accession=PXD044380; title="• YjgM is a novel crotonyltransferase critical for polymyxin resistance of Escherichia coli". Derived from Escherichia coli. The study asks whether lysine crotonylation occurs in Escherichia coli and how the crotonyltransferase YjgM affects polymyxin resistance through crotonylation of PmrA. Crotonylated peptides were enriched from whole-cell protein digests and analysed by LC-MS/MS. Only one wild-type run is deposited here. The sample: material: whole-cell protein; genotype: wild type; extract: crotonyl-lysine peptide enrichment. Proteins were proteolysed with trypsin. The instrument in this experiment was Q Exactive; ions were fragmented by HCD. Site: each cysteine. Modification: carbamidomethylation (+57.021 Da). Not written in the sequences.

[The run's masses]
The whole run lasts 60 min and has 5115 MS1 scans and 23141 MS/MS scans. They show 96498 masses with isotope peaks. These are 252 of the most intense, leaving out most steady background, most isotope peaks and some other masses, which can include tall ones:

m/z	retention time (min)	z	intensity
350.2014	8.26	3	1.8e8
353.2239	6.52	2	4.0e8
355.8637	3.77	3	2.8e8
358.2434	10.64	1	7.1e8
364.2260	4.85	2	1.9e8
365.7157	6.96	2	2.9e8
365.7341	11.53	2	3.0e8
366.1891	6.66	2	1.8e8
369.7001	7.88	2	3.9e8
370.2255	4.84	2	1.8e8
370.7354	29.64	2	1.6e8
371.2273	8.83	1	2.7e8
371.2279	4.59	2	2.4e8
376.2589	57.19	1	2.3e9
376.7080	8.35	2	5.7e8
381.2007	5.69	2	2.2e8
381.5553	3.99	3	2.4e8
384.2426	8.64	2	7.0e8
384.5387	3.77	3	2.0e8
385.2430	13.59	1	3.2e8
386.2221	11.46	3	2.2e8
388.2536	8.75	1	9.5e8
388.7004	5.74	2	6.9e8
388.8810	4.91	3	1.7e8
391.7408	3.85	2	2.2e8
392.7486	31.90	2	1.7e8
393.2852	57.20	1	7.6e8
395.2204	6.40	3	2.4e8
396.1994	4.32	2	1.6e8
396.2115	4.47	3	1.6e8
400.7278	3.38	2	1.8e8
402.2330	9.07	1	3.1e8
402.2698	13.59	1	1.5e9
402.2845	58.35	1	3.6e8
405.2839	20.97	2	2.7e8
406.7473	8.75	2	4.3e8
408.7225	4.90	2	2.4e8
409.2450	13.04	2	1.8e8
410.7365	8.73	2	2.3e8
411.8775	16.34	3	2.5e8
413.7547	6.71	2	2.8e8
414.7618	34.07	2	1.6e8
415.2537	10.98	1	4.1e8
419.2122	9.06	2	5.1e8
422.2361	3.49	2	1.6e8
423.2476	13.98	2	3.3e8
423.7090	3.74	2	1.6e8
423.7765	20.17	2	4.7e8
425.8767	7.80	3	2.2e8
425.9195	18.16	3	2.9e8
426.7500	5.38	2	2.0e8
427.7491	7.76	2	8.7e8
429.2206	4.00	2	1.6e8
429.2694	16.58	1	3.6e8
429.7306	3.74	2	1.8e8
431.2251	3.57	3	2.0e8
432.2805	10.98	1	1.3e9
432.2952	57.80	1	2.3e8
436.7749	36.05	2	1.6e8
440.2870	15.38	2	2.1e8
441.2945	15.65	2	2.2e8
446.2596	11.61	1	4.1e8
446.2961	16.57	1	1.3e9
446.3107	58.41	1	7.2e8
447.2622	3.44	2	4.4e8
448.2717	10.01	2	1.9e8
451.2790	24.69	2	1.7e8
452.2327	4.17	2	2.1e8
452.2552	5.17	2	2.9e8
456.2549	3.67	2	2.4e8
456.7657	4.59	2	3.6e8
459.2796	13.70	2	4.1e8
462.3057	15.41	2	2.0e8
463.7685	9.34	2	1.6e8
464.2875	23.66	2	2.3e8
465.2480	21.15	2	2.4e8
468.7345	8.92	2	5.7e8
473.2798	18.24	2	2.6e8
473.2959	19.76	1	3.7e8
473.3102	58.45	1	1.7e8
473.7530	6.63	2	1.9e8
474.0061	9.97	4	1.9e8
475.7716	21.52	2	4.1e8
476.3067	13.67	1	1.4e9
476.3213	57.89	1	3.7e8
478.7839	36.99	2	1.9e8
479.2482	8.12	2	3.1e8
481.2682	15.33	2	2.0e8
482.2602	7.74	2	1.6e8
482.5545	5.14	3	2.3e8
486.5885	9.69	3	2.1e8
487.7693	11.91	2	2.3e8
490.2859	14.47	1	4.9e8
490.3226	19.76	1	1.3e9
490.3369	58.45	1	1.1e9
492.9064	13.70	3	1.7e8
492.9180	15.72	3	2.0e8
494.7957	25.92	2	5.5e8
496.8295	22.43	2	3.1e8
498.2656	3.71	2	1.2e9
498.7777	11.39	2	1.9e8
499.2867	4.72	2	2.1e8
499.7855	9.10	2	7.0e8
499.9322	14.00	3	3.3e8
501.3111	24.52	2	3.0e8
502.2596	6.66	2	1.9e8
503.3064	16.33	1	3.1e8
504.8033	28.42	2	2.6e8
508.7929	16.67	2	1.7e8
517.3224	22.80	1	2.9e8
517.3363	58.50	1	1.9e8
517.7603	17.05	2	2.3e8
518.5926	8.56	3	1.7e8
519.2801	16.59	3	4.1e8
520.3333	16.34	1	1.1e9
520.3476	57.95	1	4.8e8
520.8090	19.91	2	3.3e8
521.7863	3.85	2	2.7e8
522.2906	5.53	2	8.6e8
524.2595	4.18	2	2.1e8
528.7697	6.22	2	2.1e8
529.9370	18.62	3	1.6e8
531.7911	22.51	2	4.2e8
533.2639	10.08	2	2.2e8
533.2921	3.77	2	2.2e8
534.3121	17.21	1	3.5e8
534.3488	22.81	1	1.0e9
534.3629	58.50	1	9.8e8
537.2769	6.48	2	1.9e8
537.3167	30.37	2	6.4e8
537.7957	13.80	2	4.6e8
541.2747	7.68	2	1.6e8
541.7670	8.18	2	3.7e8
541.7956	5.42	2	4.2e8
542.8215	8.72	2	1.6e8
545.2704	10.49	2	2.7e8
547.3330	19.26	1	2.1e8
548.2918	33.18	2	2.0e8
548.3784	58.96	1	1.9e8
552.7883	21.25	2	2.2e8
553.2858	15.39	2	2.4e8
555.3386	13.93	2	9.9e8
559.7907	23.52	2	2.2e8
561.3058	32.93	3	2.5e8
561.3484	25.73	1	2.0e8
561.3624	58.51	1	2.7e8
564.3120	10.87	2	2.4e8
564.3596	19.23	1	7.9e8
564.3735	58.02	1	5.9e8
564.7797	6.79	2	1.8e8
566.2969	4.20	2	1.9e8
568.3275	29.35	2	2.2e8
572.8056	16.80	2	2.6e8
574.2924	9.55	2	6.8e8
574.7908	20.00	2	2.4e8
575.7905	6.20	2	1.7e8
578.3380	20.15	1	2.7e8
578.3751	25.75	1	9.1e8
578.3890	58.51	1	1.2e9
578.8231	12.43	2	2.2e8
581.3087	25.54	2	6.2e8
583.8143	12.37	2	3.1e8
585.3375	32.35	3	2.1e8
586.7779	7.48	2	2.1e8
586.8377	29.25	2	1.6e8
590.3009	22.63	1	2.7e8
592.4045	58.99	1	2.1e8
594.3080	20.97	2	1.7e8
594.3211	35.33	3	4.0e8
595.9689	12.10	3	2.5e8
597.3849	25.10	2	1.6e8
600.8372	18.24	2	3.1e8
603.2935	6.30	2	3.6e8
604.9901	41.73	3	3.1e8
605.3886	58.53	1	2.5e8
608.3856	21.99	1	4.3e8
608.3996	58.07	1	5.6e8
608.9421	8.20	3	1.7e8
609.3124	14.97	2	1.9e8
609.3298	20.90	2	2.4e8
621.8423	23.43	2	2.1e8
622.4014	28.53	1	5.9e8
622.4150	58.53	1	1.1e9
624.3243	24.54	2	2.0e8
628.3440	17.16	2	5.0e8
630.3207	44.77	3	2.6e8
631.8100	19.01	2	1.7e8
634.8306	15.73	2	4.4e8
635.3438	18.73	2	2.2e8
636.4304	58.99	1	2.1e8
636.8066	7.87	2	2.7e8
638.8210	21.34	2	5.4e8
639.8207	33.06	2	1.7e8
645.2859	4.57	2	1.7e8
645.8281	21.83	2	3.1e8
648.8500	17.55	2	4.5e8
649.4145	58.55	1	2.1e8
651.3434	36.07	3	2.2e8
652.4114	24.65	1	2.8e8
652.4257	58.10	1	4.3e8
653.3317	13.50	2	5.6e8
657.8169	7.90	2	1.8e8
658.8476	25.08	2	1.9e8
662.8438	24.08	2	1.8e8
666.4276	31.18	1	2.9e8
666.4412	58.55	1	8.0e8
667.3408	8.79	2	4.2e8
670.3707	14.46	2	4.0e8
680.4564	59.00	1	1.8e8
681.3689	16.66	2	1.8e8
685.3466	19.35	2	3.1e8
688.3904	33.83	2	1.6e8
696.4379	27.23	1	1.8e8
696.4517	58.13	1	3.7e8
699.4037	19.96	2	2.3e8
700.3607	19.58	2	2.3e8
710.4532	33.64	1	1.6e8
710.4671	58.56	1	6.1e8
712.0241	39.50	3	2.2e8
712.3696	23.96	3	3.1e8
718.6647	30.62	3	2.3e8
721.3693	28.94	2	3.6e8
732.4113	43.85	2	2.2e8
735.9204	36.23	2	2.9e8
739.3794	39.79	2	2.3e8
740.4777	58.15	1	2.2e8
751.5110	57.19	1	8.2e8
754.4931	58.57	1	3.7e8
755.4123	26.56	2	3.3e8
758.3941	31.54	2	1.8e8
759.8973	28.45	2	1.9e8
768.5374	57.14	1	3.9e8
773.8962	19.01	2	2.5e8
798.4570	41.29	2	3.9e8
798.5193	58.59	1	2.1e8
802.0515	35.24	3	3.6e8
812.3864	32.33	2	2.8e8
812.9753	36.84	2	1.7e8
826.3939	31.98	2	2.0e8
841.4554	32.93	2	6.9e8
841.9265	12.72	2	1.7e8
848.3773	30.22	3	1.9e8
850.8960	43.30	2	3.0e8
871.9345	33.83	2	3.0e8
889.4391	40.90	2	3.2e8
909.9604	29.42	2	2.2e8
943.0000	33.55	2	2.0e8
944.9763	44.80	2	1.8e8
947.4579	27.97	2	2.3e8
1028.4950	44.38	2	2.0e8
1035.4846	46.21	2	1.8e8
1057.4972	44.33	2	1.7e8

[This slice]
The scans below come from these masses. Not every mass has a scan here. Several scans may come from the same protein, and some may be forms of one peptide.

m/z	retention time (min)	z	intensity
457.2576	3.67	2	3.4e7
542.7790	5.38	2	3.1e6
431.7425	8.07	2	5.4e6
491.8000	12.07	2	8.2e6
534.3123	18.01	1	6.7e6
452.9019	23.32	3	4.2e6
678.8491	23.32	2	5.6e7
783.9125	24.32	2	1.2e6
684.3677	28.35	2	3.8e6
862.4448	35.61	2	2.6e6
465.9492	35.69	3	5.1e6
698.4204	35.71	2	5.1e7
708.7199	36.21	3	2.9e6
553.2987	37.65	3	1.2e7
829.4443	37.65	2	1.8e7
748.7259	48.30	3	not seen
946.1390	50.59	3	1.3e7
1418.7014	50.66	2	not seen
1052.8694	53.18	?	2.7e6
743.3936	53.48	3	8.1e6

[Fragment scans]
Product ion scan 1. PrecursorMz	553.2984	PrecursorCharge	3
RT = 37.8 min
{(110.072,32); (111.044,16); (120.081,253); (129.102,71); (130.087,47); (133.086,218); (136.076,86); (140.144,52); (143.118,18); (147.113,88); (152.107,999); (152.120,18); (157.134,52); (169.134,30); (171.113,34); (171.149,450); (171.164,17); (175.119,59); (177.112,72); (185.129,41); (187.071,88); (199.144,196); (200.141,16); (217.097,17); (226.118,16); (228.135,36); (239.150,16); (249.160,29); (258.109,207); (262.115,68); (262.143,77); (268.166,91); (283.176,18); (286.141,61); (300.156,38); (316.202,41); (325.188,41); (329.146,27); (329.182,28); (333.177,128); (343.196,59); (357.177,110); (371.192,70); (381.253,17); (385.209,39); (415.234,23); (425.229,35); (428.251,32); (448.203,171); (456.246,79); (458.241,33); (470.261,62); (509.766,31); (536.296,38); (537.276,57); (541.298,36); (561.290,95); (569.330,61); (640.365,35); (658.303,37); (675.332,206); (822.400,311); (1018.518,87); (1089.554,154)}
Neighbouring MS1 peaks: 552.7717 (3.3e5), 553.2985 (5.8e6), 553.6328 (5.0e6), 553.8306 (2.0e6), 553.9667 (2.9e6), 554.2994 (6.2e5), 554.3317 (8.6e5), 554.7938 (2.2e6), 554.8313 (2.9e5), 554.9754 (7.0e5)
Peak annotations:
| m/z | ion |
|---|---|
| 120.08 | imm F |
| 129.10 | y1-H2O |
| 130.09 | y1-NH3 |
| 143.12 | int. VA-CO |
| 147.11 | y1 |
| 157.13 | int. AI-CO |
| 171.11 | int. VA |
| 171.15 | a2 |
| 185.13 | int. AI |
| 187.07 | int. AD |
| 199.14 | b2 |
| 200.14 | int. NI-CO |
| 228.14 | int. NI |
| 258.11 | int. ADA |
| 262.14 | y2 |
| 268.17 | int. AK[+68.0262] |
| 286.14 | int. VAD |
| 300.16 | int. DAI |
| 333.18 | y3 |
| 357.18 | int. VADA |
| 371.19 | int. ADAI |
| 381.25 | int. IAK[+68.0262] |
| 385.21 | b4 |
| 415.23 | int. AK[+68.0262]F |
| 428.25 | a5 |
| 448.20 | y4 |
| 456.25 | b5 |
| 458.24 | int. K[+68.0262]FN |
| 509.77 | y8 2+ |
| 561.29 | y5 |
| 569.33 | b6 |
| 640.37 | b7 |
| 658.30 | y6-NH3 |
| 675.33 | y6 |
| 822.40 | y7 |
| 1018.52 | y8 |
| 1089.55 | y9 |
Match: VVADAIAK[+68.0262]FNIDADK [almost certain, 99%]

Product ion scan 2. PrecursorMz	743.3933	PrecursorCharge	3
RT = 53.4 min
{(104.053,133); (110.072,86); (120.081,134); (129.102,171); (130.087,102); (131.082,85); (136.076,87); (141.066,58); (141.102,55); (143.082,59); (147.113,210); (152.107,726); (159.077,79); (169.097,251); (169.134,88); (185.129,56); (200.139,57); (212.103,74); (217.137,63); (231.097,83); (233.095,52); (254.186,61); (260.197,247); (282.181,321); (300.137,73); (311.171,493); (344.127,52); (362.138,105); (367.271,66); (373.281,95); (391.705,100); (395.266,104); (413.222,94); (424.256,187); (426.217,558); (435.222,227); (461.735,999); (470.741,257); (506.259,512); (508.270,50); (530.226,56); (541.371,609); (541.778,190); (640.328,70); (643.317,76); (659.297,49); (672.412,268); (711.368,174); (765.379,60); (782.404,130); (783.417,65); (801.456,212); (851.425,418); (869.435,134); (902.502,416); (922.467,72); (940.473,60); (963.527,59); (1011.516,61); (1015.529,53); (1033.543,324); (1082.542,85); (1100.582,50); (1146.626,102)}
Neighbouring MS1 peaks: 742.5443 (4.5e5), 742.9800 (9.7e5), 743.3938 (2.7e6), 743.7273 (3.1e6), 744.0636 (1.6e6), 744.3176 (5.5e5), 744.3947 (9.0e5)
Peak annotations:
| m/z | ion |
|---|---|
| 104.05 | imm M |
| 129.10 | y1-H2O |
| 130.09 | y1-NH3 |
| 131.08 | int. AS-CO |
| 141.07 | int. AS-H2O |
| 141.10 | int. PA-CO |
| 143.08 | int. AA |
| 147.11 | y1 |
| 159.08 | int. AS |
| 169.10 | int. PA |
| 185.13 | int. AL |
| 231.10 | int. TE |
| 233.10 | int. MT |
| 260.20 | y2 |
| 282.18 | int. PAI |
| 300.14 | int. MPA |
| 311.17 | b2 |
| 344.13 | int. MTE-H2O |
| 362.14 | int. MTE |
| 373.28 | y3 |
| 391.71 | b7 2+ |
| 395.27 | int. PAII |
| 413.22 | int. MPAI |
| 424.26 | b3 |
| 426.22 | b8-H2O 2+ |
| 435.22 | b8 2+ |
| 461.74 | b9-H2O 2+ |
| 470.74 | b9 2+ |
| 506.26 | b10 2+ |
| 541.37 | y5 |
| 541.78 | b11 2+ |
| 640.33 | b5 |
| 672.41 | y6 |
| 711.37 | b6 |
| 765.38 | b7-NH3 |
| 782.40 | b7 |
| 801.46 | y7 |
| 851.43 | b8-H2O |
| 869.44 | b8 |
| 902.50 | y8 |
| 922.47 | b9-H2O |
| 940.47 | b9 |
| 1011.52 | b10 |
| 1015.53 | y9-H2O |
| 1033.54 | y9 |
| 1082.54 | b11 |
| 1146.63 | y10 |
Match: NK[+68.0262]ITDAASAAALMTEMPAIIK [almost certain, 99%]

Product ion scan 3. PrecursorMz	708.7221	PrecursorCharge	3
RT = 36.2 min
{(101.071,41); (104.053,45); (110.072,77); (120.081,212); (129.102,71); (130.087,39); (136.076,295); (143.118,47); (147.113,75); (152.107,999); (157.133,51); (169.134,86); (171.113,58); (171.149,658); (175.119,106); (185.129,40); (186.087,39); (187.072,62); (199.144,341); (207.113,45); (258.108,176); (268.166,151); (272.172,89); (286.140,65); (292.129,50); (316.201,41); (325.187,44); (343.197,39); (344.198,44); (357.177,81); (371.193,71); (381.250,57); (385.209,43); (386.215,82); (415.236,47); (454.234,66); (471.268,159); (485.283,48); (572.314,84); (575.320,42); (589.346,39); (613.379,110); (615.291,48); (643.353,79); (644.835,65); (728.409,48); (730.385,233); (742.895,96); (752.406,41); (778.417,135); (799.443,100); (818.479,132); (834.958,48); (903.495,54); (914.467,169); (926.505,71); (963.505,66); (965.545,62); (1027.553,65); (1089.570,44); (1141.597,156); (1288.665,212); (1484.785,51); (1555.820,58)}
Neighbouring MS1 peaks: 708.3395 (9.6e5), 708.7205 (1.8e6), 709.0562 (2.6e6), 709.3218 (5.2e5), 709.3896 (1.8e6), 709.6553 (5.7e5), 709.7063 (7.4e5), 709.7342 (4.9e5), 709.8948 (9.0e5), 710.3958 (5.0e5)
Compared with scan 1, the neutral mass is about 466.27 Da heavier. The peaks in common include scan 1's b2 and b4. Shifted by that mass: scan 1's y1 to 613.38 (y5 here), y2 to 728.41 (y6 here), y3 to 799.44 (y7 here), y4 to 914.47 (y8 here), y5 to 1027.55 (y9 here).
Peak annotations:
| m/z | ion |
|---|---|
| 120.08 | imm F |
| 143.12 | int. VA-CO |
| 157.13 | int. AI-CO |
| 171.11 | int. VA |
| 171.15 | a2 |
| 175.12 | y1 |
| 185.13 | int. AI |
| 187.07 | int. AD |
| 199.14 | b2 |
| 258.11 | int. ADA |
| 268.17 | int. AK[+68.0262] |
| 272.17 | y2 |
| 286.14 | int. VAD |
| 316.20 | int. K[+68.0262]F-CO |
| 343.20 | int. DKV |
| 344.20 | int. K[+68.0262]F |
| 357.18 | int. VADA |
| 371.19 | int. ADAI |
| 381.25 | int. IAK[+68.0262] |
| 385.21 | b4 |
| 386.22 | y3 |
| 415.24 | int. AK[+68.0262]F |
| 485.28 | y4 |
| 613.38 | y5 |
| 644.84 | y11 2+ |
| 728.41 | y6 |
| 742.90 | y12 2+ |
| 778.42 | y13 2+ |
| 799.44 | y7 |
| 818.48 | b8-H2O |
| 834.96 | y14 2+ |
| 914.47 | y8 |
| 963.51 | y17 2+ |
| 965.55 | b9-H2O |
| 1027.55 | y9 |
| 1141.60 | y10 |
| 1288.67 | y11 |
| 1484.79 | y12 |
| 1555.82 | y13 |
Match: VVADAIAK[+68.0262]FNIDADKVNPR [almost certain, 99%]

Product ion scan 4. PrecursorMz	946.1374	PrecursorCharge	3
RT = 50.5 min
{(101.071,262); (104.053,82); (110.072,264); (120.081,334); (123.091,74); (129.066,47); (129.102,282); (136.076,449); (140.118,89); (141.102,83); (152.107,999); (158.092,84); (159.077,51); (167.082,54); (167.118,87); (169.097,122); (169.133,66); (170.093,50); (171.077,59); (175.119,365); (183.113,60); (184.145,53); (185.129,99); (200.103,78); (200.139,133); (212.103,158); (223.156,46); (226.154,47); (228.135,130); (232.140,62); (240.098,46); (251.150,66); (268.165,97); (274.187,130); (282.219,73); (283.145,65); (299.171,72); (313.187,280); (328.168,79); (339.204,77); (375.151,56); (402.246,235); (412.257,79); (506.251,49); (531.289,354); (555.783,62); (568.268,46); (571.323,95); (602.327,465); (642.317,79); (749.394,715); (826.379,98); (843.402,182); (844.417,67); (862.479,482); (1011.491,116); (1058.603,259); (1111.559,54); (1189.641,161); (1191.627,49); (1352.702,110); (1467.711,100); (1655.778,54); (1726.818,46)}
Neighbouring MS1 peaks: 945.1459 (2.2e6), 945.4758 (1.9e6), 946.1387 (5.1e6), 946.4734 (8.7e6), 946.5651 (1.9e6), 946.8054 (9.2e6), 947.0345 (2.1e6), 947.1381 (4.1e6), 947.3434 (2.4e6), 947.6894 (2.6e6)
Peak annotations:
| m/z | ion |
|---|---|
| 101.07 | imm Q |
| 104.05 | imm M |
| 120.08 | imm F |
| 136.08 | imm Y |
| 141.10 | int. AP-CO |
| 158.09 | y1-NH3 |
| 159.08 | int. AS |
| 167.12 | b2-H2O |
| 169.10 | int. AP |
| 175.12 | y1 |
| 185.13 | b2 |
| 200.10 | int. AQ |
| 200.14 | int. QV-CO |
| 228.14 | int. QV |
| 268.17 | int. PAV |
| 274.19 | y2 |
| 299.17 | int. AQV |
| 313.19 | b3 |
| 328.17 | int. MK[+68.0262] |
| 339.20 | int. APAV |
| 375.15 | int. ASTD |
| 402.25 | y3 |
| 412.26 | b4 |
| 531.29 | y4 |
| 602.33 | y5 |
| 749.39 | y6 |
| 826.38 | b8-NH3 |
| 843.40 | b8 |
| 862.48 | y7 |
| 1011.49 | b10 |
| 1058.60 | y8 |
| 1189.64 | y9 |
| 1352.70 | y10 |
Match: IAQVMNDAPAVASTDYMK[+68.0262]LFAEQVR [highly likely, 90%]

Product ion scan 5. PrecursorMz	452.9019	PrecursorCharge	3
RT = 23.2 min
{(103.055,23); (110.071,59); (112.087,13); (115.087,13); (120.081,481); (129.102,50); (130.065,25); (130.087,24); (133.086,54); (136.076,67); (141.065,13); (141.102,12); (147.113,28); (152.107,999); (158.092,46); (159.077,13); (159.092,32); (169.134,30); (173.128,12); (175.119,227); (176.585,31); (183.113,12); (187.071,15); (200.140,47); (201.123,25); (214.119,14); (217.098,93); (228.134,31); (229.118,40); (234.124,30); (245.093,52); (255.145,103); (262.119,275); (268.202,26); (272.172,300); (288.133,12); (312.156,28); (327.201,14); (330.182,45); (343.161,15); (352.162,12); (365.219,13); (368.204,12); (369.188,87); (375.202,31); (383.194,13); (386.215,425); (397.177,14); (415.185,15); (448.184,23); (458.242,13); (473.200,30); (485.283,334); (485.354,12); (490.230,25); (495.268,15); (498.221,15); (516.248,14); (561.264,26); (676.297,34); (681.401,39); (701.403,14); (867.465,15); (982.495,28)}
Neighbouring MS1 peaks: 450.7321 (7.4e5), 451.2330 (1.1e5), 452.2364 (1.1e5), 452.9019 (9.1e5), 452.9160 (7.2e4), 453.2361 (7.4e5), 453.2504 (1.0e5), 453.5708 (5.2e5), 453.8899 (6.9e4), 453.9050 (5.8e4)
Compared with scan 3, the neutral mass is about 767.46 Da lighter. Shared peaks include that scan's y1, y2, y3 and y4.
Peak annotations:
| m/z | ion |
|---|---|
| 112.09 | imm R-NH3 |
| 120.08 | imm F |
| 158.09 | y1-NH3 |
| 159.08 | int. DA-CO |
| 175.12 | y1 |
| 187.07 | int. DA |
| 200.14 | int. NI-CO |
| 201.12 | int. ID-CO |
| 214.12 | int. VN |
| 228.13 | int. NI |
| 229.12 | int. ID |
| 234.12 | a2 |
| 245.09 | b2-NH3 |
| 255.15 | y2-NH3 |
| 262.12 | b2 |
| 272.17 | y2 |
| 312.16 | int. DK[+68.0262] |
| 343.16 | int. NID |
| 368.20 | y3-H2O |
| 369.19 | y3-NH3 |
| 375.20 | b3 |
| 383.19 | int. ADK[+68.0262] |
| 386.22 | y3 |
| 415.19 | int. IDAD |
| 473.20 | b4-NH3 |
| 485.28 | y4 |
| 490.23 | b4 |
| 498.22 | int. DADK[+68.0262] |
| 561.26 | b5 |
| 676.30 | b6 |
| 681.40 | y5 |
| 867.47 | y7 |
| 982.50 | y8 |
Match: FNIDADK[+68.0262]VNPR [almost certain, 99%]

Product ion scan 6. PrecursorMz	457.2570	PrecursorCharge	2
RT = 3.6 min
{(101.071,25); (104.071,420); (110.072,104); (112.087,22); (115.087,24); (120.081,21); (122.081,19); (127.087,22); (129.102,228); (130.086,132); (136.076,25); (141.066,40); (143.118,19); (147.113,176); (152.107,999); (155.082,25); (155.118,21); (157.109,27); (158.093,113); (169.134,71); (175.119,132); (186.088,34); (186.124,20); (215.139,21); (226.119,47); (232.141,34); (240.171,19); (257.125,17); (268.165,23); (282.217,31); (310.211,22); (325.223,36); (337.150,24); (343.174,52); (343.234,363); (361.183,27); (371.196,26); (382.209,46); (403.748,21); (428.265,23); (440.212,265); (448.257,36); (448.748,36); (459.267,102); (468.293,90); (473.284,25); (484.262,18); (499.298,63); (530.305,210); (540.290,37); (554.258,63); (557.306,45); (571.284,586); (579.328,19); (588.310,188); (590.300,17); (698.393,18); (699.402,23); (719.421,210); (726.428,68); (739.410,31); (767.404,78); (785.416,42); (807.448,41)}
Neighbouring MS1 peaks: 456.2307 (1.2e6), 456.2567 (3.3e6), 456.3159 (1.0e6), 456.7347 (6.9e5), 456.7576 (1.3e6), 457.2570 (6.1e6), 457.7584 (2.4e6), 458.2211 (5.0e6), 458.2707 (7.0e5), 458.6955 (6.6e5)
Peak annotations:
| m/z | ion |
|---|---|
| 112.09 | imm R-NH3 |
| 129.10 | y1-H2O |
| 130.09 | y1-NH3 |
| 147.11 | y1 |
| 325.22 | y2-H2O |
| 343.17 | b3 |
| 343.23 | y2 |
| 448.26 | precursor-H2O 2+ |
| 448.75 | precursor-NH3 2+ |
| 554.26 | b5-NH3 |
| 571.28 | b5 |
| 739.41 | a6 |
| 767.40 | b6 |
Match: RGEIDK[+68.0262]K [less likely, 35%]

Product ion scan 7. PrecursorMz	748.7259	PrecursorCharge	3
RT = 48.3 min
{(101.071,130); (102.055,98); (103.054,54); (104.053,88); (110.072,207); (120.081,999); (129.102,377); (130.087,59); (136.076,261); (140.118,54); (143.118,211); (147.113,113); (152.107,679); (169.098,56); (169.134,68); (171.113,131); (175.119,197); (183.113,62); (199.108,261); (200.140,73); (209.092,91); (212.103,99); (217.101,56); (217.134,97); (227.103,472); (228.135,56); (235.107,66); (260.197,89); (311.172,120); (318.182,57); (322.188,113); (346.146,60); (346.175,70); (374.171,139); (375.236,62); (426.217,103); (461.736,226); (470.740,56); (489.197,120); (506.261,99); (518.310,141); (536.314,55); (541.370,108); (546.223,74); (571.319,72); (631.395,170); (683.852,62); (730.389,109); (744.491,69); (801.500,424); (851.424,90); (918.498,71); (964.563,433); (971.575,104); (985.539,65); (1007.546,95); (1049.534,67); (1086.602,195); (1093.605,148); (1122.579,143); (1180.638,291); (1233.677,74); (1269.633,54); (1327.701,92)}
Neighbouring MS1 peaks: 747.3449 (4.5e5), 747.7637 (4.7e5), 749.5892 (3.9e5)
Relative to scan 2, the neutral mass is about 16.00 Da heavier. Shared peaks include scan 2's b2, b9 2+, b10 2+, y1, y2 and y5. Shifted by that mass: that scan's y8 to 918.50, y9 to 1049.53.
Peak annotations:
| m/z | ion |
|---|---|
| 102.06 | imm E |
| 104.05 | imm M |
| 129.10 | y1-H2O |
| 130.09 | y1-NH3 |
| 147.11 | y1 |
| 260.20 | y2 |
| 311.17 | b2 |
| 426.22 | b8-H2O 2+ |
| 461.74 | b9-H2O 2+ |
| 470.74 | b9 2+ |
| 506.26 | b10 2+ |
| 541.37 | y5 |
| 851.42 | b8-H2O |
| 918.50 | y8 |
| 985.54 | y9-CH4SO |
| 1049.53 | y9 |
| 1122.58 | precursor 2+ |
Match: NK[+68.0262]ITDAASAAALMTEM[+15.9949]PAIIK [highly likely, 85%]

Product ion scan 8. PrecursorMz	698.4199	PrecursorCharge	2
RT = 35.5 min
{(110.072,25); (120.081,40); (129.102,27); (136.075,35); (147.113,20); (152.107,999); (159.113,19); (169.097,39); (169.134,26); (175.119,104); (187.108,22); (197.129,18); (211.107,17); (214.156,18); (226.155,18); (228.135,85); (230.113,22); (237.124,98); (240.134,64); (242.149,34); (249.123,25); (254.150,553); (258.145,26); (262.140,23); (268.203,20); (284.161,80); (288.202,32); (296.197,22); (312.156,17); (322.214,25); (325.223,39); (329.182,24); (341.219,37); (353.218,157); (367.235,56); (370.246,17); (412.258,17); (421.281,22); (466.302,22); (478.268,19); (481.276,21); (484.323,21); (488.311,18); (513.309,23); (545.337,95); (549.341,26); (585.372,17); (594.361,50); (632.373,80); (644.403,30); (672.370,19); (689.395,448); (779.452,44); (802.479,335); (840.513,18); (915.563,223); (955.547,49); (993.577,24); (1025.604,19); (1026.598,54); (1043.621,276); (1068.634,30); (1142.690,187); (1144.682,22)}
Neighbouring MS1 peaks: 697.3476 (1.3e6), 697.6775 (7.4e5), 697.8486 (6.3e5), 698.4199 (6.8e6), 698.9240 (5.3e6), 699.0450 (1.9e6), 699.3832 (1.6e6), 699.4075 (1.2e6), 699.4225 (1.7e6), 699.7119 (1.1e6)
Peak annotations:
| m/z | ion |
|---|---|
| 175.12 | y1 |
| 214.16 | int. QL-CO |
| 226.16 | a2 |
| 228.14 | int. VQ |
| 237.12 | b2-NH3 |
| 240.13 | int. LGS-H2O |
| 242.15 | int. QL |
| 254.15 | b2 |
| 258.15 | int. LGS |
| 268.20 | int. K[+68.0262]V-CO |
| 288.20 | y2 |
| 296.20 | int. K[+68.0262]V |
| 325.22 | a3 |
| 341.22 | int. VQL |
| 353.22 | b3 |
| 412.26 | int. QLLG |
| 481.28 | b4 |
| 513.31 | y10-H2O 2+ |
| 545.34 | y5 |
| 594.36 | b5 |
| 632.37 | y6 |
| 672.37 | y7-NH3 |
| 689.40 | y7 |
| 802.48 | y8 |
| 915.56 | y9 |
| 1025.60 | y10-H2O |
| 1026.60 | y10-NH3 |
| 1043.62 | y10 |
| 1142.69 | y11 |
Match: GK[+68.0262]VQLLGSGSILR [almost certain, 99%]

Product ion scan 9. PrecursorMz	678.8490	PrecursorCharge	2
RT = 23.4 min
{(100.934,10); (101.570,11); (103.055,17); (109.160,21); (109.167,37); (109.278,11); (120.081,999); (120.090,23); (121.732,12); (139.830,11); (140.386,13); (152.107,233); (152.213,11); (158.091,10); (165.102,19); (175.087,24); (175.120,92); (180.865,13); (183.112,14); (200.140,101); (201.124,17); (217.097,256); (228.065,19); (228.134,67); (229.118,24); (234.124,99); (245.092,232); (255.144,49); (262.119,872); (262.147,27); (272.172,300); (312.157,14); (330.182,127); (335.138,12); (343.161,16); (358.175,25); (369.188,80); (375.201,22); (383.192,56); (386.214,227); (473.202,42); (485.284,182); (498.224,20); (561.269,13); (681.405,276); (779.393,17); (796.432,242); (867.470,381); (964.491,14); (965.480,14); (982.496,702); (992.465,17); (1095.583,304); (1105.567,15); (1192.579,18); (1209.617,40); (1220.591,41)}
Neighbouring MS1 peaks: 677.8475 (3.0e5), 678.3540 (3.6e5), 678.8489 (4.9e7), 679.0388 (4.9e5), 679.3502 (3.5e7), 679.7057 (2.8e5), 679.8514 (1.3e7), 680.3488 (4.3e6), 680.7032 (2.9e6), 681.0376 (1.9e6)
Same neutral mass as scan 5, in a different charge state and at about the same time. Shared peaks include scan 5's b5, y1, y2, y3, y4, y5, y7 and y8.
Peak annotations:
| m/z | ion |
|---|---|
| 120.08 | imm F |
| 158.09 | y1-NH3 |
| 175.12 | y1 |
| 200.14 | int. NI-CO |
| 201.12 | int. ID-CO |
| 228.13 | int. NI |
| 229.12 | int. ID |
| 234.12 | a2 |
| 245.09 | b2-NH3 |
| 255.14 | y2-NH3 |
| 262.12 | b2 |
| 272.17 | y2 |
| 312.16 | int. DK[+68.0262] |
| 343.16 | int. NID |
| 358.18 | b3-NH3 |
| 369.19 | y3-NH3 |
| 375.20 | b3 |
| 383.19 | int. ADK[+68.0262] |
| 386.21 | y3 |
| 473.20 | b4-NH3 |
| 485.28 | y4 |
| 561.27 | b5 |
| 681.41 | y5 |
| 796.43 | y6 |
| 867.47 | y7 |
| 964.49 | y8-H2O |
| 965.48 | y8-NH3 |
| 982.50 | y8 |
| 1095.58 | y9 |
| 1209.62 | y10 |
Match: FNIDADK[+68.0262]VNPR [almost certain, 99%]

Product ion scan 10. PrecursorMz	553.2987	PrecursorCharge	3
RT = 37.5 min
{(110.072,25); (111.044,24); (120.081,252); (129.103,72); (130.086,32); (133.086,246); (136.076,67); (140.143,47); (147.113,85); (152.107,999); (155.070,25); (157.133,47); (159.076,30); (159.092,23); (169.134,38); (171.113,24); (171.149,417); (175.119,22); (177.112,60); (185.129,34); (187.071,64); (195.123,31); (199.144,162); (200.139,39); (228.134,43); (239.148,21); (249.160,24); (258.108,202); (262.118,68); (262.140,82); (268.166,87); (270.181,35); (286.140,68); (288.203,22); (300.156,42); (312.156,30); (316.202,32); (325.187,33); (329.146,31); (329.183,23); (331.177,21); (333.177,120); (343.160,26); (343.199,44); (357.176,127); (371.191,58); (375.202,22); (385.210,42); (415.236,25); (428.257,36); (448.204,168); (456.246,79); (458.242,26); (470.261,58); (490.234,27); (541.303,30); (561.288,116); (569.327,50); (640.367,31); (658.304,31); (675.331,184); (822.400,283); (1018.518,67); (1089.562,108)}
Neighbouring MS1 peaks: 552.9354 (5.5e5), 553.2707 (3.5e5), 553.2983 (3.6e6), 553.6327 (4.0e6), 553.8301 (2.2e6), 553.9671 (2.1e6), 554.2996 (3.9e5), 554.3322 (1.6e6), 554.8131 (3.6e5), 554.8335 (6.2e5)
The same precursor as scan 1 and at about the same time. The peaks in common include scan 1's y2, y3, y4, y5, y6, y7, y8 and y9.
Peak annotations:
| m/z | ion |
|---|---|
| 120.08 | imm F |
| 129.10 | y1-H2O |
| 130.09 | y1-NH3 |
| 147.11 | y1 |
| 157.13 | int. AI-CO |
| 159.08 | int. AD-CO |
| 171.11 | int. VA |
| 171.15 | a2 |
| 185.13 | int. AI |
| 187.07 | int. AD |
| 199.14 | b2 |
| 200.14 | int. NI-CO |
| 228.13 | int. NI |
| 258.11 | int. ADA |
| 262.12 | int. FN |
| 262.14 | y2 |
| 268.17 | int. AK[+68.0262] |
| 270.18 | b3 |
| 286.14 | int. VAD |
| 300.16 | int. DAI |
| 333.18 | y3 |
| 343.16 | int. NID |
| 357.18 | int. VADA |
| 371.19 | int. ADAI |
| 375.20 | int. FNI |
| 385.21 | b4 |
| 415.24 | int. AK[+68.0262]F |
| 448.20 | y4 |
| 456.25 | b5 |
| 458.24 | int. K[+68.0262]FN |
| 490.23 | int. FNID |
| 561.29 | y5 |
| 569.33 | b6 |
| 640.37 | b7 |
| 658.30 | y6-NH3 |
| 675.33 | y6 |
| 822.40 | y7 |
| 1018.52 | y8 |
| 1089.56 | y9 |
Match: VVADAIAK[+68.0262]FNIDADK [almost certain, 99%]

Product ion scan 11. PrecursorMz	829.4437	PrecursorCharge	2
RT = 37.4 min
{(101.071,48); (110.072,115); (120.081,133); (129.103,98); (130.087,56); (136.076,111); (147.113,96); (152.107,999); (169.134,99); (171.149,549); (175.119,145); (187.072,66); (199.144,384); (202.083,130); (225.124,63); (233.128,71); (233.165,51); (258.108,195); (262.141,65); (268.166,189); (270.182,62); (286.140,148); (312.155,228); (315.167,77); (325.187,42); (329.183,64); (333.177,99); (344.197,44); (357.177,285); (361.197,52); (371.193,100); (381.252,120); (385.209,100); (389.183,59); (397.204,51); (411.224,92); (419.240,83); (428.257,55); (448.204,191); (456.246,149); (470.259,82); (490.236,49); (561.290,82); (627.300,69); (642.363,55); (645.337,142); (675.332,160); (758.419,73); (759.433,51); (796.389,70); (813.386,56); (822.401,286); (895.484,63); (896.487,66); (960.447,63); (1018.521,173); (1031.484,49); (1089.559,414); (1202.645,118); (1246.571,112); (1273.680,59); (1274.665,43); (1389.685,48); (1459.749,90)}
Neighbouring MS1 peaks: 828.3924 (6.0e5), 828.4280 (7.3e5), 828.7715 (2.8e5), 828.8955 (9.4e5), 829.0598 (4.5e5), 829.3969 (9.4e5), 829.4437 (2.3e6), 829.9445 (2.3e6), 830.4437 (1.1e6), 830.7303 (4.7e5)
Same neutral mass as scan 1, at another charge and at about the same time. The peaks in common include that scan's y2, y3, y4, y5, y6, y7, y8 and y9.
Peak annotations:
| m/z | ion |
|---|---|
| 120.08 | imm F |
| 129.10 | y1-H2O |
| 130.09 | y1-NH3 |
| 147.11 | y1 |
| 171.15 | a2 |
| 187.07 | int. AD |
| 199.14 | b2 |
| 258.11 | int. ADA |
| 262.14 | y2 |
| 268.17 | int. AK[+68.0262] |
| 270.18 | b3 |
| 286.14 | int. VAD |
| 315.17 | y3-H2O |
| 333.18 | y3 |
| 344.20 | int. K[+68.0262]F |
| 357.18 | int. VADA |
| 371.19 | int. ADAI |
| 381.25 | int. IAK[+68.0262] |
| 385.21 | b4 |
| 448.20 | y4 |
| 456.25 | b5 |
| 561.29 | y5 |
| 675.33 | y6 |
| 822.40 | y7 |
| 1018.52 | y8 |
| 1089.56 | y9 |
| 1202.65 | y10 |
| 1273.68 | y11 |
| 1459.75 | y13 |
Match: VVADAIAK[+68.0262]FNIDADK [almost certain, 99%]

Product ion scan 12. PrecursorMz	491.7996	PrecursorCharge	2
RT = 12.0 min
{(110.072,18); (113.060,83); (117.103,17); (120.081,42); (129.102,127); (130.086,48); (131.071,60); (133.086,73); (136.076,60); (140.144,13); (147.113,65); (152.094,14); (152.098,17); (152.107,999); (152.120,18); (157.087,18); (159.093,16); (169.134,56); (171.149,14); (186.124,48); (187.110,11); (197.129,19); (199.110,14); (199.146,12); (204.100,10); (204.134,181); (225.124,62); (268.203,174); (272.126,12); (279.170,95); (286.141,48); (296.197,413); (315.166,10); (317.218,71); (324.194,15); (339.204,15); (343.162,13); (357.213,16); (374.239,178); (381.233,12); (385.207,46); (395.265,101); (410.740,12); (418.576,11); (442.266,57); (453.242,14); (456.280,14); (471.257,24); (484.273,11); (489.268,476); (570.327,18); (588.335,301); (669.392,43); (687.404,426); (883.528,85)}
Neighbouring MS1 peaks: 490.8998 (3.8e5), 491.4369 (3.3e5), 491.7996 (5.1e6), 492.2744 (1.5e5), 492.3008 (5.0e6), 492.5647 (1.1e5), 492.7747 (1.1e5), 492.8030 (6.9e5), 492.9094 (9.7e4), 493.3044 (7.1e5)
Peak annotations:
| m/z | ion |
|---|---|
| 129.10 | y1-H2O |
| 130.09 | y1-NH3 |
| 147.11 | y1 |
| 169.13 | a1 |
| 268.20 | a2 |
| 279.17 | b2-NH3 |
| 286.14 | int. VAD |
| 296.20 | b2 |
| 385.21 | int. VVAD |
| 395.27 | b3 |
| 570.33 | y6-H2O |
| 588.34 | y6 |
| 669.39 | y7-H2O |
| 687.40 | y7 |
Match: K[+68.0262]VVADAIAK [highly likely, 85%]

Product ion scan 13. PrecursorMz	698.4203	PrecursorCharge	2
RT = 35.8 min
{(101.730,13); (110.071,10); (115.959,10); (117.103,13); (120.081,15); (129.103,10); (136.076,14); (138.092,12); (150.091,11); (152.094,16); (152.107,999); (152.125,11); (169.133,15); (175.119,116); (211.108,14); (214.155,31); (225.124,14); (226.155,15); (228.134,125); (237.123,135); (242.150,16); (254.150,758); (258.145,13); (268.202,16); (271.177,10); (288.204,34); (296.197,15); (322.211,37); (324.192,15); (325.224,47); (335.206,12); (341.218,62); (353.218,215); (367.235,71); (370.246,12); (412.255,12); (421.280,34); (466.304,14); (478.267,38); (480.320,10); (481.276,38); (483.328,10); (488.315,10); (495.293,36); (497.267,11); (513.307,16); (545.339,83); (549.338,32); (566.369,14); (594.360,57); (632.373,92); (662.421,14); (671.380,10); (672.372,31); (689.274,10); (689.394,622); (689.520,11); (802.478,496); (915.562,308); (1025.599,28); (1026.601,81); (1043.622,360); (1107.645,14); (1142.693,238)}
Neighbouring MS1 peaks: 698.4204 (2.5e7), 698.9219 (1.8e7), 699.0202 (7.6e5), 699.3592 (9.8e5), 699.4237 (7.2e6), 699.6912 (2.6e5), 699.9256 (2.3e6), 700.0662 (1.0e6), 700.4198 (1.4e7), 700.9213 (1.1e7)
The same precursor as scan 8 and at about the same time. Shared peaks include scan 8's y2, y5, y6, y7, y8, y9, y10 and y11.
Peak annotations:
| m/z | ion |
|---|---|
| 175.12 | y1 |
| 214.16 | int. QL-CO |
| 226.16 | a2 |
| 228.13 | int. VQ |
| 237.12 | b2-NH3 |
| 242.15 | int. QL |
| 254.15 | b2 |
| 258.15 | int. LGS |
| 268.20 | int. K[+68.0262]V-CO |
| 271.18 | y2-NH3 |
| 288.20 | y2 |
| 296.20 | int. K[+68.0262]V |
| 325.22 | a3 |
| 335.21 | b3-H2O |
| 341.22 | int. VQL |
| 353.22 | b3 |
| 412.26 | int. QLLG |
| 481.28 | b4 |
| 488.32 | y4 |
| 513.31 | y10-H2O 2+ |
| 545.34 | y5 |
| 566.37 | a5 |
| 594.36 | b5 |
| 632.37 | y6 |
| 671.38 | y7-H2O |
| 672.37 | y7-NH3 |
| 689.39 | y7 |
| 802.48 | y8 |
| 915.56 | y9 |
| 1026.60 | y10-NH3 |
| 1043.62 | y10 |
| 1142.69 | y11 |
Match: GK[+68.0262]VQLLGSGSILR [almost certain, 99%]

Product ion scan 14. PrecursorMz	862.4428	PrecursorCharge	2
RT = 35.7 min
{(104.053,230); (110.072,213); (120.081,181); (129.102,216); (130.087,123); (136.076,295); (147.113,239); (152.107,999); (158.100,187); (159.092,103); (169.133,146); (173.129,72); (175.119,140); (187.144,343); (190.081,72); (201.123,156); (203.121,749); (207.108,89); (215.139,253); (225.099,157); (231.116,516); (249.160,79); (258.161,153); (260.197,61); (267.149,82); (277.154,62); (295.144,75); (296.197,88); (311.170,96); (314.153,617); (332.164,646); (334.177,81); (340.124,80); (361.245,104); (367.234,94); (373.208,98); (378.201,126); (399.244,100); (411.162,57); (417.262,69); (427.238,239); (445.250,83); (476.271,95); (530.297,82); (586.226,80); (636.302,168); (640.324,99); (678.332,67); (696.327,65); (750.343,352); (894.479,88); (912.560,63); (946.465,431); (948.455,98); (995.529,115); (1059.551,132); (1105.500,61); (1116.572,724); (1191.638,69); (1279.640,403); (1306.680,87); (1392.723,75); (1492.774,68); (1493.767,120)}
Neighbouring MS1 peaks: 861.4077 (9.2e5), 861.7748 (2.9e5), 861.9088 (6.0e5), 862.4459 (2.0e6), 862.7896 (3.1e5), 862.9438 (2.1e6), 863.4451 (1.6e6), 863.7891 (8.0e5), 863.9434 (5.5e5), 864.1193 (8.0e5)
Peak annotations:
| m/z | ion |
|---|---|
| 104.05 | imm M |
| 129.10 | y1-H2O |
| 130.09 | y1-NH3 |
| 136.08 | imm Y |
| 147.11 | y1 |
| 173.13 | int. VT-CO |
| 187.14 | int. TL-CO |
| 201.12 | int. VT |
| 203.12 | a2 |
| 215.14 | int. TL |
| 231.12 | b2 |
| 249.16 | int. LY-CO |
| 260.20 | y2 |
| 277.15 | int. LY |
| 311.17 | int. K[+68.0262]N |
| 314.15 | b3-H2O |
| 332.16 | b3 |
| 334.18 | int. LYG |
| 361.25 | y3 |
| 367.23 | int. GIK[+68.0262] |
| 378.20 | int. TLY |
| 427.24 | b4-H2O |
| 445.25 | b4 |
| 476.27 | y4 |
| 530.30 | int. YGIK[+68.0262] |
| 586.23 | int. K[+68.0262]NCD |
| 636.30 | y5 |
| 640.32 | y10 2+ |
| 750.34 | y6 |
| 946.47 | y7 |
| 1059.55 | y8 |
| 1116.57 | y9 |
| 1279.64 | y10 |
| 1392.72 | y11 |
| 1493.77 | y12 |
Match: MVTLYGIK[+68.0262]NCDTIK [almost certain, 99%]

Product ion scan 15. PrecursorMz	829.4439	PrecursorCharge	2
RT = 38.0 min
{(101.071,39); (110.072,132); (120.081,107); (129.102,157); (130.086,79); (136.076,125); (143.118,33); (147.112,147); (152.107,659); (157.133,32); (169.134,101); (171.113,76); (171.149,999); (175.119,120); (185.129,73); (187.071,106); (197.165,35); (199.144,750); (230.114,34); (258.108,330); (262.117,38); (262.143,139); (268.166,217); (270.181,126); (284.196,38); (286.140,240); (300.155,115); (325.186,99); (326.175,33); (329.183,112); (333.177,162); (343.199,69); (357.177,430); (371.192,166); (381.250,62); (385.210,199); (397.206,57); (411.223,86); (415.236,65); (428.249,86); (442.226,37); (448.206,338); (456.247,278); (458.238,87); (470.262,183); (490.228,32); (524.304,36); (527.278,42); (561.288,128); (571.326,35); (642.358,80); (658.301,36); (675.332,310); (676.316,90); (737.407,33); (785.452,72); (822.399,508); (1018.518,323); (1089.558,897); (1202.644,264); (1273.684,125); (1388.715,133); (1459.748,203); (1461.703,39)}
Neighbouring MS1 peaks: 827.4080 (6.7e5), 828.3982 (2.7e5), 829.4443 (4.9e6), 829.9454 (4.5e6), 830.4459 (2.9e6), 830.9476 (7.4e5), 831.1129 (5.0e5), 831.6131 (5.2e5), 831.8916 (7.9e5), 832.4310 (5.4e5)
The same neutral mass as scan 1, at another charge and at about the same time. The peaks in common include scan 1's y2, y3, y4, y5, y6, y7, y8 and y9.
Peak annotations:
| m/z | ion |
|---|---|
| 120.08 | imm F |
| 129.10 | y1-H2O |
| 130.09 | y1-NH3 |
| 143.12 | int. VA-CO |
| 147.11 | y1 |
| 157.13 | int. AI-CO |
| 171.11 | int. VA |
| 171.15 | a2 |
| 185.13 | int. AI |
| 187.07 | int. AD |
| 199.14 | b2 |
| 258.11 | int. ADA |
| 262.12 | int. FN |
| 262.14 | y2 |
| 268.17 | int. AK[+68.0262] |
| 270.18 | b3 |
| 286.14 | int. VAD |
| 300.16 | int. DAI |
| 333.18 | y3 |
| 357.18 | int. VADA |
| 371.19 | int. ADAI |
| 381.25 | int. IAK[+68.0262] |
| 385.21 | b4 |
| 415.24 | int. AK[+68.0262]F |
| 428.25 | a5 |
| 448.21 | y4 |
| 456.25 | b5 |
| 458.24 | int. K[+68.0262]FN |
| 490.23 | int. FNID |
| 561.29 | y5 |
| 571.33 | int. K[+68.0262]FNI |
| 658.30 | y6-NH3 |
| 675.33 | y6 |
| 822.40 | y7 |
| 1018.52 | y8 |
| 1089.56 | y9 |
| 1202.64 | y10 |
| 1273.68 | y11 |
| 1388.72 | y12 |
| 1459.75 | y13 |
Match: VVADAIAK[+68.0262]FNIDADK [almost certain, 99%]

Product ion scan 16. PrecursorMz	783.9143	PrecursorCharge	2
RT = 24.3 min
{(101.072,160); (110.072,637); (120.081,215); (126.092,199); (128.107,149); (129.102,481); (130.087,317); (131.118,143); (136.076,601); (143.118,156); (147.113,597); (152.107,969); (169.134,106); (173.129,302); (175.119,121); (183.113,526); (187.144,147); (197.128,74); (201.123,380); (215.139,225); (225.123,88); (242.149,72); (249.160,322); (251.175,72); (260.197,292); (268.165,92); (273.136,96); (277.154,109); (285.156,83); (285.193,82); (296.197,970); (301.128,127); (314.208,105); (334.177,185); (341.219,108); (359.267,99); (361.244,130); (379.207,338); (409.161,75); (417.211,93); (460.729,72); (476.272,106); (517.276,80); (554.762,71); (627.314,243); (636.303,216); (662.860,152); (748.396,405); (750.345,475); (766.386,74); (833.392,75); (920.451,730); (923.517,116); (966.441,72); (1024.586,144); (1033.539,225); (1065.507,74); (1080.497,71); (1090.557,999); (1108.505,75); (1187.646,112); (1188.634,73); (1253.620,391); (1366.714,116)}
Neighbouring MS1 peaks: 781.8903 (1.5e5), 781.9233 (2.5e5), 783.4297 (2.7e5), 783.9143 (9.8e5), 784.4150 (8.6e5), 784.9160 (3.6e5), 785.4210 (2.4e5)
Relative to scan 14, this peptide measures about 157.06 Da lighter. The peaks in common include scan 14's y1, y2, y3, y4, y5 and y6.
Peak annotations:
| m/z | ion |
|---|---|
| 126.09 | imm K(ac)-NH3 |
| 129.10 | y1-H2O |
| 130.09 | y1-NH3 |
| 136.08 | imm Y |
| 143.12 | imm K(ac) |
| 147.11 | y1 |
| 173.13 | a2 |
| 183.11 | b2-H2O |
| 187.14 | int. TL-CO |
| 197.13 | int. TL-H2O |
| 201.12 | b2 |
| 215.14 | int. TL |
| 249.16 | int. LY-CO |
| 260.20 | y2 |
| 277.15 | int. LY |
| 285.16 | int. K[+42.0106]N |
| 296.20 | b3-H2O |
| 314.21 | b3 |
| 334.18 | int. LYG |
| 341.22 | int. GIK[+42.0106] |
| 361.24 | y3 |
| 460.73 | y7 2+ |
| 476.27 | y4 |
| 517.28 | y8 2+ |
| 627.31 | y10 2+ |
| 636.30 | y5 |
| 750.35 | y6 |
| 920.45 | y7 |
| 1033.54 | y8 |
| 1090.56 | y9 |
| 1253.62 | y10 |
| 1366.71 | y11 |
Match: VTLYGIK[+42.0106]NCDTIK [highly likely, 90%]

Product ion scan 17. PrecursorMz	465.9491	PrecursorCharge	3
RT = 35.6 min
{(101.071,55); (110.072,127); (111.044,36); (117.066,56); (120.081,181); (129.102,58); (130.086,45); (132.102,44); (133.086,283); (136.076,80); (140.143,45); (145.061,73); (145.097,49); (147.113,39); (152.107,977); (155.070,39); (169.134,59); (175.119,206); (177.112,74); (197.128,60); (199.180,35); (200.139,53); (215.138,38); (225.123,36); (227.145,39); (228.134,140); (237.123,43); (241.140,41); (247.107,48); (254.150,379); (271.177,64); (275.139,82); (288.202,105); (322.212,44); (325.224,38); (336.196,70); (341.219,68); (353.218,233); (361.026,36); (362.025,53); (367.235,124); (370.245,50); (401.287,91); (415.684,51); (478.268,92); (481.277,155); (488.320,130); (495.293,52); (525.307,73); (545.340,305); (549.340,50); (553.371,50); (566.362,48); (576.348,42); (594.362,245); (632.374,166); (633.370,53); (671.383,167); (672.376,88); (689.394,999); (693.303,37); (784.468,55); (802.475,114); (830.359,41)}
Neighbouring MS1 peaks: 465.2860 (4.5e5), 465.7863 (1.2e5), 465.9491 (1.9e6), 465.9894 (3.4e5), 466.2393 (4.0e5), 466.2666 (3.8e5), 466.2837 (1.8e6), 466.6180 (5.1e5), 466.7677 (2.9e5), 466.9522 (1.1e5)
The same neutral mass as scan 8, at another charge and at about the same time. The peaks in common include that scan's b4, b5, y1, y2, y5, y6, y7 and y8.
Peak annotations:
| m/z | ion |
|---|---|
| 101.07 | imm Q |
| 117.07 | int. GS-CO |
| 145.06 | int. GS |
| 175.12 | y1 |
| 177.11 | b3 2+ |
| 200.14 | int. VQ-CO |
| 228.13 | int. VQ |
| 237.12 | b2-NH3 |
| 241.14 | b4 2+ |
| 254.15 | b2 |
| 271.18 | y2-NH3 |
| 288.20 | y2 |
| 325.22 | a3 |
| 336.20 | b3-NH3 |
| 341.22 | int. VQL |
| 353.22 | b3 |
| 401.29 | y3 |
| 481.28 | b4 |
| 488.32 | y4 |
| 545.34 | y5 |
| 566.36 | a5 |
| 576.35 | b5-H2O |
| 594.36 | b5 |
| 632.37 | y6 |
| 671.38 | y7-H2O |
| 689.39 | y7 |
| 784.47 | y8-H2O |
| 802.48 | y8 |
Match: GK[+68.0262]VQLLGSGSILR [almost certain, 99%]

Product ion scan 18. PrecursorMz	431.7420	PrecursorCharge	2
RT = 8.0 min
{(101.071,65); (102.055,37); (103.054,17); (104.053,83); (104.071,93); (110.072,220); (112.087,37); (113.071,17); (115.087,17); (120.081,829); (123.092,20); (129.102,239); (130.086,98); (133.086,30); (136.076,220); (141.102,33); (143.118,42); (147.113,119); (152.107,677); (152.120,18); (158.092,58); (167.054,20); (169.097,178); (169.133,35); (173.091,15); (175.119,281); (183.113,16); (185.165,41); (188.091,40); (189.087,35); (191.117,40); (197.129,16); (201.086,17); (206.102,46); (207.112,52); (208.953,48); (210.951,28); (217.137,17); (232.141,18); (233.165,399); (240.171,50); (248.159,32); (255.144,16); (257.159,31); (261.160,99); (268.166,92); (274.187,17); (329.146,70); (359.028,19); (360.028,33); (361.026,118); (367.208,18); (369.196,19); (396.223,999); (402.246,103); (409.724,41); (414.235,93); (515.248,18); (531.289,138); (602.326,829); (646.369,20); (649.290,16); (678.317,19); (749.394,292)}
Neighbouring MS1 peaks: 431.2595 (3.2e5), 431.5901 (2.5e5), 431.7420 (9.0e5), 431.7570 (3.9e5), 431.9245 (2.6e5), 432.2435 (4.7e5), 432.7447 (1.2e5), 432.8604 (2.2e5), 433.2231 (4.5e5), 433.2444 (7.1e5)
Relative to scan 4, the neutral mass is about 1973.92 Da lighter. Shared peaks include scan 4's y1, y2, y3, y4, y5 and y6.
Peak annotations:
| m/z | ion |
|---|---|
| 101.07 | imm Q |
| 102.06 | imm E |
| 112.09 | imm R-NH3 |
| 120.08 | imm F |
| 158.09 | y1-NH3 |
| 173.09 | int. AE-CO |
| 175.12 | y1 |
| 201.09 | int. AE |
| 233.17 | a2 |
| 257.16 | y2-NH3 |
| 261.16 | b2 |
| 274.19 | y2 |
| 329.15 | int. AEQ |
| 402.25 | y3 |
| 531.29 | y4 |
| 602.33 | y5 |
| 749.39 | y6 |
Match: LFAEQVR [almost certain, 99%]

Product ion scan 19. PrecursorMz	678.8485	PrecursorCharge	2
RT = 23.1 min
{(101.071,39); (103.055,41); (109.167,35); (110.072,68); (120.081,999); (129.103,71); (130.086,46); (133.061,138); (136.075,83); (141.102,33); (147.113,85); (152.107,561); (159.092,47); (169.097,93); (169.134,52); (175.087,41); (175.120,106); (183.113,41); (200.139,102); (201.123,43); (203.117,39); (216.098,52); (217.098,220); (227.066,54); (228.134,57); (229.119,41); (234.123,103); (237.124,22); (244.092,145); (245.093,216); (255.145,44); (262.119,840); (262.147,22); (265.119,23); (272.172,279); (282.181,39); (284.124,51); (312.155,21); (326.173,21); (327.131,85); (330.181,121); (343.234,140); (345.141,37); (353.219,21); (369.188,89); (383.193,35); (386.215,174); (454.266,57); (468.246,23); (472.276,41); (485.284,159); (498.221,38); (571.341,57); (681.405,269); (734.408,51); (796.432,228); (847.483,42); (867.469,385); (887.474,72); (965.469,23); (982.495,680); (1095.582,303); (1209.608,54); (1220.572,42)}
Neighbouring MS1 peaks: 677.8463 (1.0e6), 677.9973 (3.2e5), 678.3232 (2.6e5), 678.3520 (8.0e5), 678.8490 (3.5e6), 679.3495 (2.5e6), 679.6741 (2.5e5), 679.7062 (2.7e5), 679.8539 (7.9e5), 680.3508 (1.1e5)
Same precursor as scan 9 and at about the same time. Recurring here: that scan's y2, y3, y4, y5, y6, y7, y8 and y9.
Peak annotations:
| m/z | ion |
|---|---|
| 120.08 | imm F |
| 175.12 | y1 |
| 200.14 | int. NI-CO |
| 201.12 | int. ID-CO |
| 228.13 | int. NI |
| 229.12 | int. ID |
| 234.12 | a2 |
| 245.09 | b2-NH3 |
| 255.15 | y2-NH3 |
| 262.12 | b2 |
| 272.17 | y2 |
| 312.16 | int. DK[+68.0262] |
| 369.19 | y3-NH3 |
| 383.19 | int. ADK[+68.0262] |
| 386.22 | y3 |
| 485.28 | y4 |
| 498.22 | int. DADK[+68.0262] |
| 681.41 | y5 |
| 796.43 | y6 |
| 867.47 | y7 |
| 965.47 | y8-NH3 |
| 982.50 | y8 |
| 1095.58 | y9 |
Match: FNIDADK[+68.0262]VNPR [almost certain, 99%]

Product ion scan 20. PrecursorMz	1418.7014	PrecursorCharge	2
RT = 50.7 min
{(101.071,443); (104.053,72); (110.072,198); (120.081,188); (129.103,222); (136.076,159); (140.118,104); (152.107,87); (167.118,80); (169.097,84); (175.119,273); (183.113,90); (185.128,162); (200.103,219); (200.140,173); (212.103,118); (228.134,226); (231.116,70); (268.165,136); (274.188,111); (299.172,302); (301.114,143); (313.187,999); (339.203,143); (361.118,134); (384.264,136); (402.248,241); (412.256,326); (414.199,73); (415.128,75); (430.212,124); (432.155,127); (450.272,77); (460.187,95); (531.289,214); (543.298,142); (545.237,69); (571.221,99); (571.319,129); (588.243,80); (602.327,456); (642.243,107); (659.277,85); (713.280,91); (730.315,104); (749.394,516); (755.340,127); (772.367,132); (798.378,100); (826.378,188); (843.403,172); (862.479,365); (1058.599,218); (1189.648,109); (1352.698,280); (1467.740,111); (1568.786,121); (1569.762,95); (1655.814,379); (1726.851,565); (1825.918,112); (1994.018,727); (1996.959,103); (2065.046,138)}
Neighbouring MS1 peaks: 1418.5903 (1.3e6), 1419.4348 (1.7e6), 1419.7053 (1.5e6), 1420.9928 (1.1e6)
The same neutral mass as scan 4, in a different charge state and at about the same time. Recurring here: that scan's y3, y4, y5, y6, y7, y8, y9 and y10.
Peak annotations:
| m/z | ion |
|---|---|
| 101.07 | imm Q |
| 104.05 | imm M |
| 120.08 | imm F |
| 136.08 | imm Y |
| 167.12 | b2-H2O |
| 169.10 | int. AP |
| 175.12 | y1 |
| 185.13 | b2 |
| 200.10 | int. AQ |
| 200.14 | int. QV-CO |
| 228.13 | int. QV |
| 231.12 | int. VM |
| 268.17 | int. PAV |
| 274.19 | y2 |
| 299.17 | int. AQV |
| 301.11 | int. NDA |
| 313.19 | b3 |
| 339.20 | int. APAV |
| 361.12 | int. MND |
| 384.26 | a4 |
| 402.25 | y3 |
| 412.26 | b4 |
| 430.21 | int. AQVM |
| 432.16 | int. MNDA |
| 460.19 | int. VMND |
| 531.29 | y4 |
| 543.30 | b5 |
| 602.33 | y5 |
| 749.39 | y6 |
| 755.34 | b7-NH3 |
| 772.37 | b7 |
| 826.38 | b8-NH3 |
| 843.40 | b8 |
| 862.48 | y7 |
| 1058.60 | y8 |
| 1189.65 | y9 |
| 1352.70 | y10 |
| 1467.74 | y11 |
| 1568.79 | y12 |
| 1655.81 | y13 |
| 1726.85 | y14 |
| 1825.92 | y15 |
| 1994.02 | y17 |
| 2065.05 | y18 |
Match: IAQVMNDAPAVASTDYMK[+68.0262]LFAEQVR [highly likely, 90%]

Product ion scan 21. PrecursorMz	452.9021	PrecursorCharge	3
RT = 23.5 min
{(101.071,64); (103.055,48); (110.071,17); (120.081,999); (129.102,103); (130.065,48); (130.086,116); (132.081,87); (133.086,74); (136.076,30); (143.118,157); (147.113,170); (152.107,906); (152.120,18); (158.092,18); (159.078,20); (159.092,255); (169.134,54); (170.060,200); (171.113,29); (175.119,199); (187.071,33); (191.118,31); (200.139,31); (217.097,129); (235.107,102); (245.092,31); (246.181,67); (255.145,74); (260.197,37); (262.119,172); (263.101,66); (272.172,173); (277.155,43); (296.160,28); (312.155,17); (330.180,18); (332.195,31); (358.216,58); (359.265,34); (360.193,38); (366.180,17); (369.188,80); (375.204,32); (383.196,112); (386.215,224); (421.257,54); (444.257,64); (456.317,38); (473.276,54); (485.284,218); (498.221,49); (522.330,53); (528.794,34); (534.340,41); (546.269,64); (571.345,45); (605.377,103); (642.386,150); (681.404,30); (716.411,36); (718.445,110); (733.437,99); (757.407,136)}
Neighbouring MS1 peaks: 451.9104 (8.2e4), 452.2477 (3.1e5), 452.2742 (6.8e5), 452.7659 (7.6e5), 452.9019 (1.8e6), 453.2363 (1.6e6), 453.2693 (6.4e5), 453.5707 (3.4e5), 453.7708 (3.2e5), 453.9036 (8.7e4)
Same precursor as scan 5 and at about the same time. The peaks in common include scan 5's b2, b3, y1, y2, y3, y4 and y5.
Peak annotations:
| m/z | ion |
|---|---|
| 120.08 | imm F |
| 158.09 | y1-NH3 |
| 175.12 | y1 |
| 245.09 | b2-NH3 |
| 255.15 | y2-NH3 |
| 262.12 | b2 |
| 272.17 | y2 |
| 369.19 | y3-NH3 |
| 375.20 | b3 |
| 383.20 | int. ADK[+68.0262] |
| 386.22 | y3 |
| 485.28 | y4 |
| 498.22 | int. DADK[+68.0262] |
| 681.40 | y5 |
Match: FNIDADK[+68.0262]VNPR [almost certain, 99%]

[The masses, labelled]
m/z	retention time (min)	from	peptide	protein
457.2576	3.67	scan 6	RGEIDK[+68.0262]K (only a guess)	aceE, if the peptide is right
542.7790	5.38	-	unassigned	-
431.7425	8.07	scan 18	LFAEQVR	aceE
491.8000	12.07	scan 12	K[+68.0262]VVADAIAK	aceE
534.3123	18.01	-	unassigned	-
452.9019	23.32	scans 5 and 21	FNIDADK[+68.0262]VNPR	aceE
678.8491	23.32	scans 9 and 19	FNIDADK[+68.0262]VNPR	aceE
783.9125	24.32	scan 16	VTLYGIK[+42.0106]NCDTIK	yffB
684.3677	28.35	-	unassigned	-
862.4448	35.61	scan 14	MVTLYGIK[+68.0262]NCDTIK	yffB
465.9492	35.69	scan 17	GK[+68.0262]VQLLGSGSILR	aceE
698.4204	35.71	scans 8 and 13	GK[+68.0262]VQLLGSGSILR	aceE
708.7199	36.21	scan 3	VVADAIAK[+68.0262]FNIDADKVNPR	aceE
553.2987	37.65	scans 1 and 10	VVADAIAK[+68.0262]FNIDADK	aceE
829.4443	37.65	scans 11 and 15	VVADAIAK[+68.0262]FNIDADK	aceE
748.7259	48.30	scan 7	NK[+68.0262]ITDAASAAALMTEM[+15.9949]PAIIK	yffB
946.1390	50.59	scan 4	IAQVMNDAPAVASTDYMK[+68.0262]LFAEQVR	aceE
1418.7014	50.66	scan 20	IAQVMNDAPAVASTDYMK[+68.0262]LFAEQVR	aceE
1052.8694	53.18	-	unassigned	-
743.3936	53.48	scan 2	NK[+68.0262]ITDAASAAALMTEMPAIIK	yffB

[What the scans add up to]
- Scans 1, 3, 4, 5, 8, 9, 10, 11, 12, 13, 15, 17, 18, 19, 20 and 21: 7 peptides of Pyruvate dehydrogenase E1 component (aceE, P0AFG9). These scans cover residues 725-737, 789-813 and 866-885 of its 887 residues. Scan 6 may belong here too.
- Scans 2, 7, 14 and 16: 3 peptides of Protein YffB (yffB, P24178). These scans cover residues 1-14 and 71-91 of its 118 residues.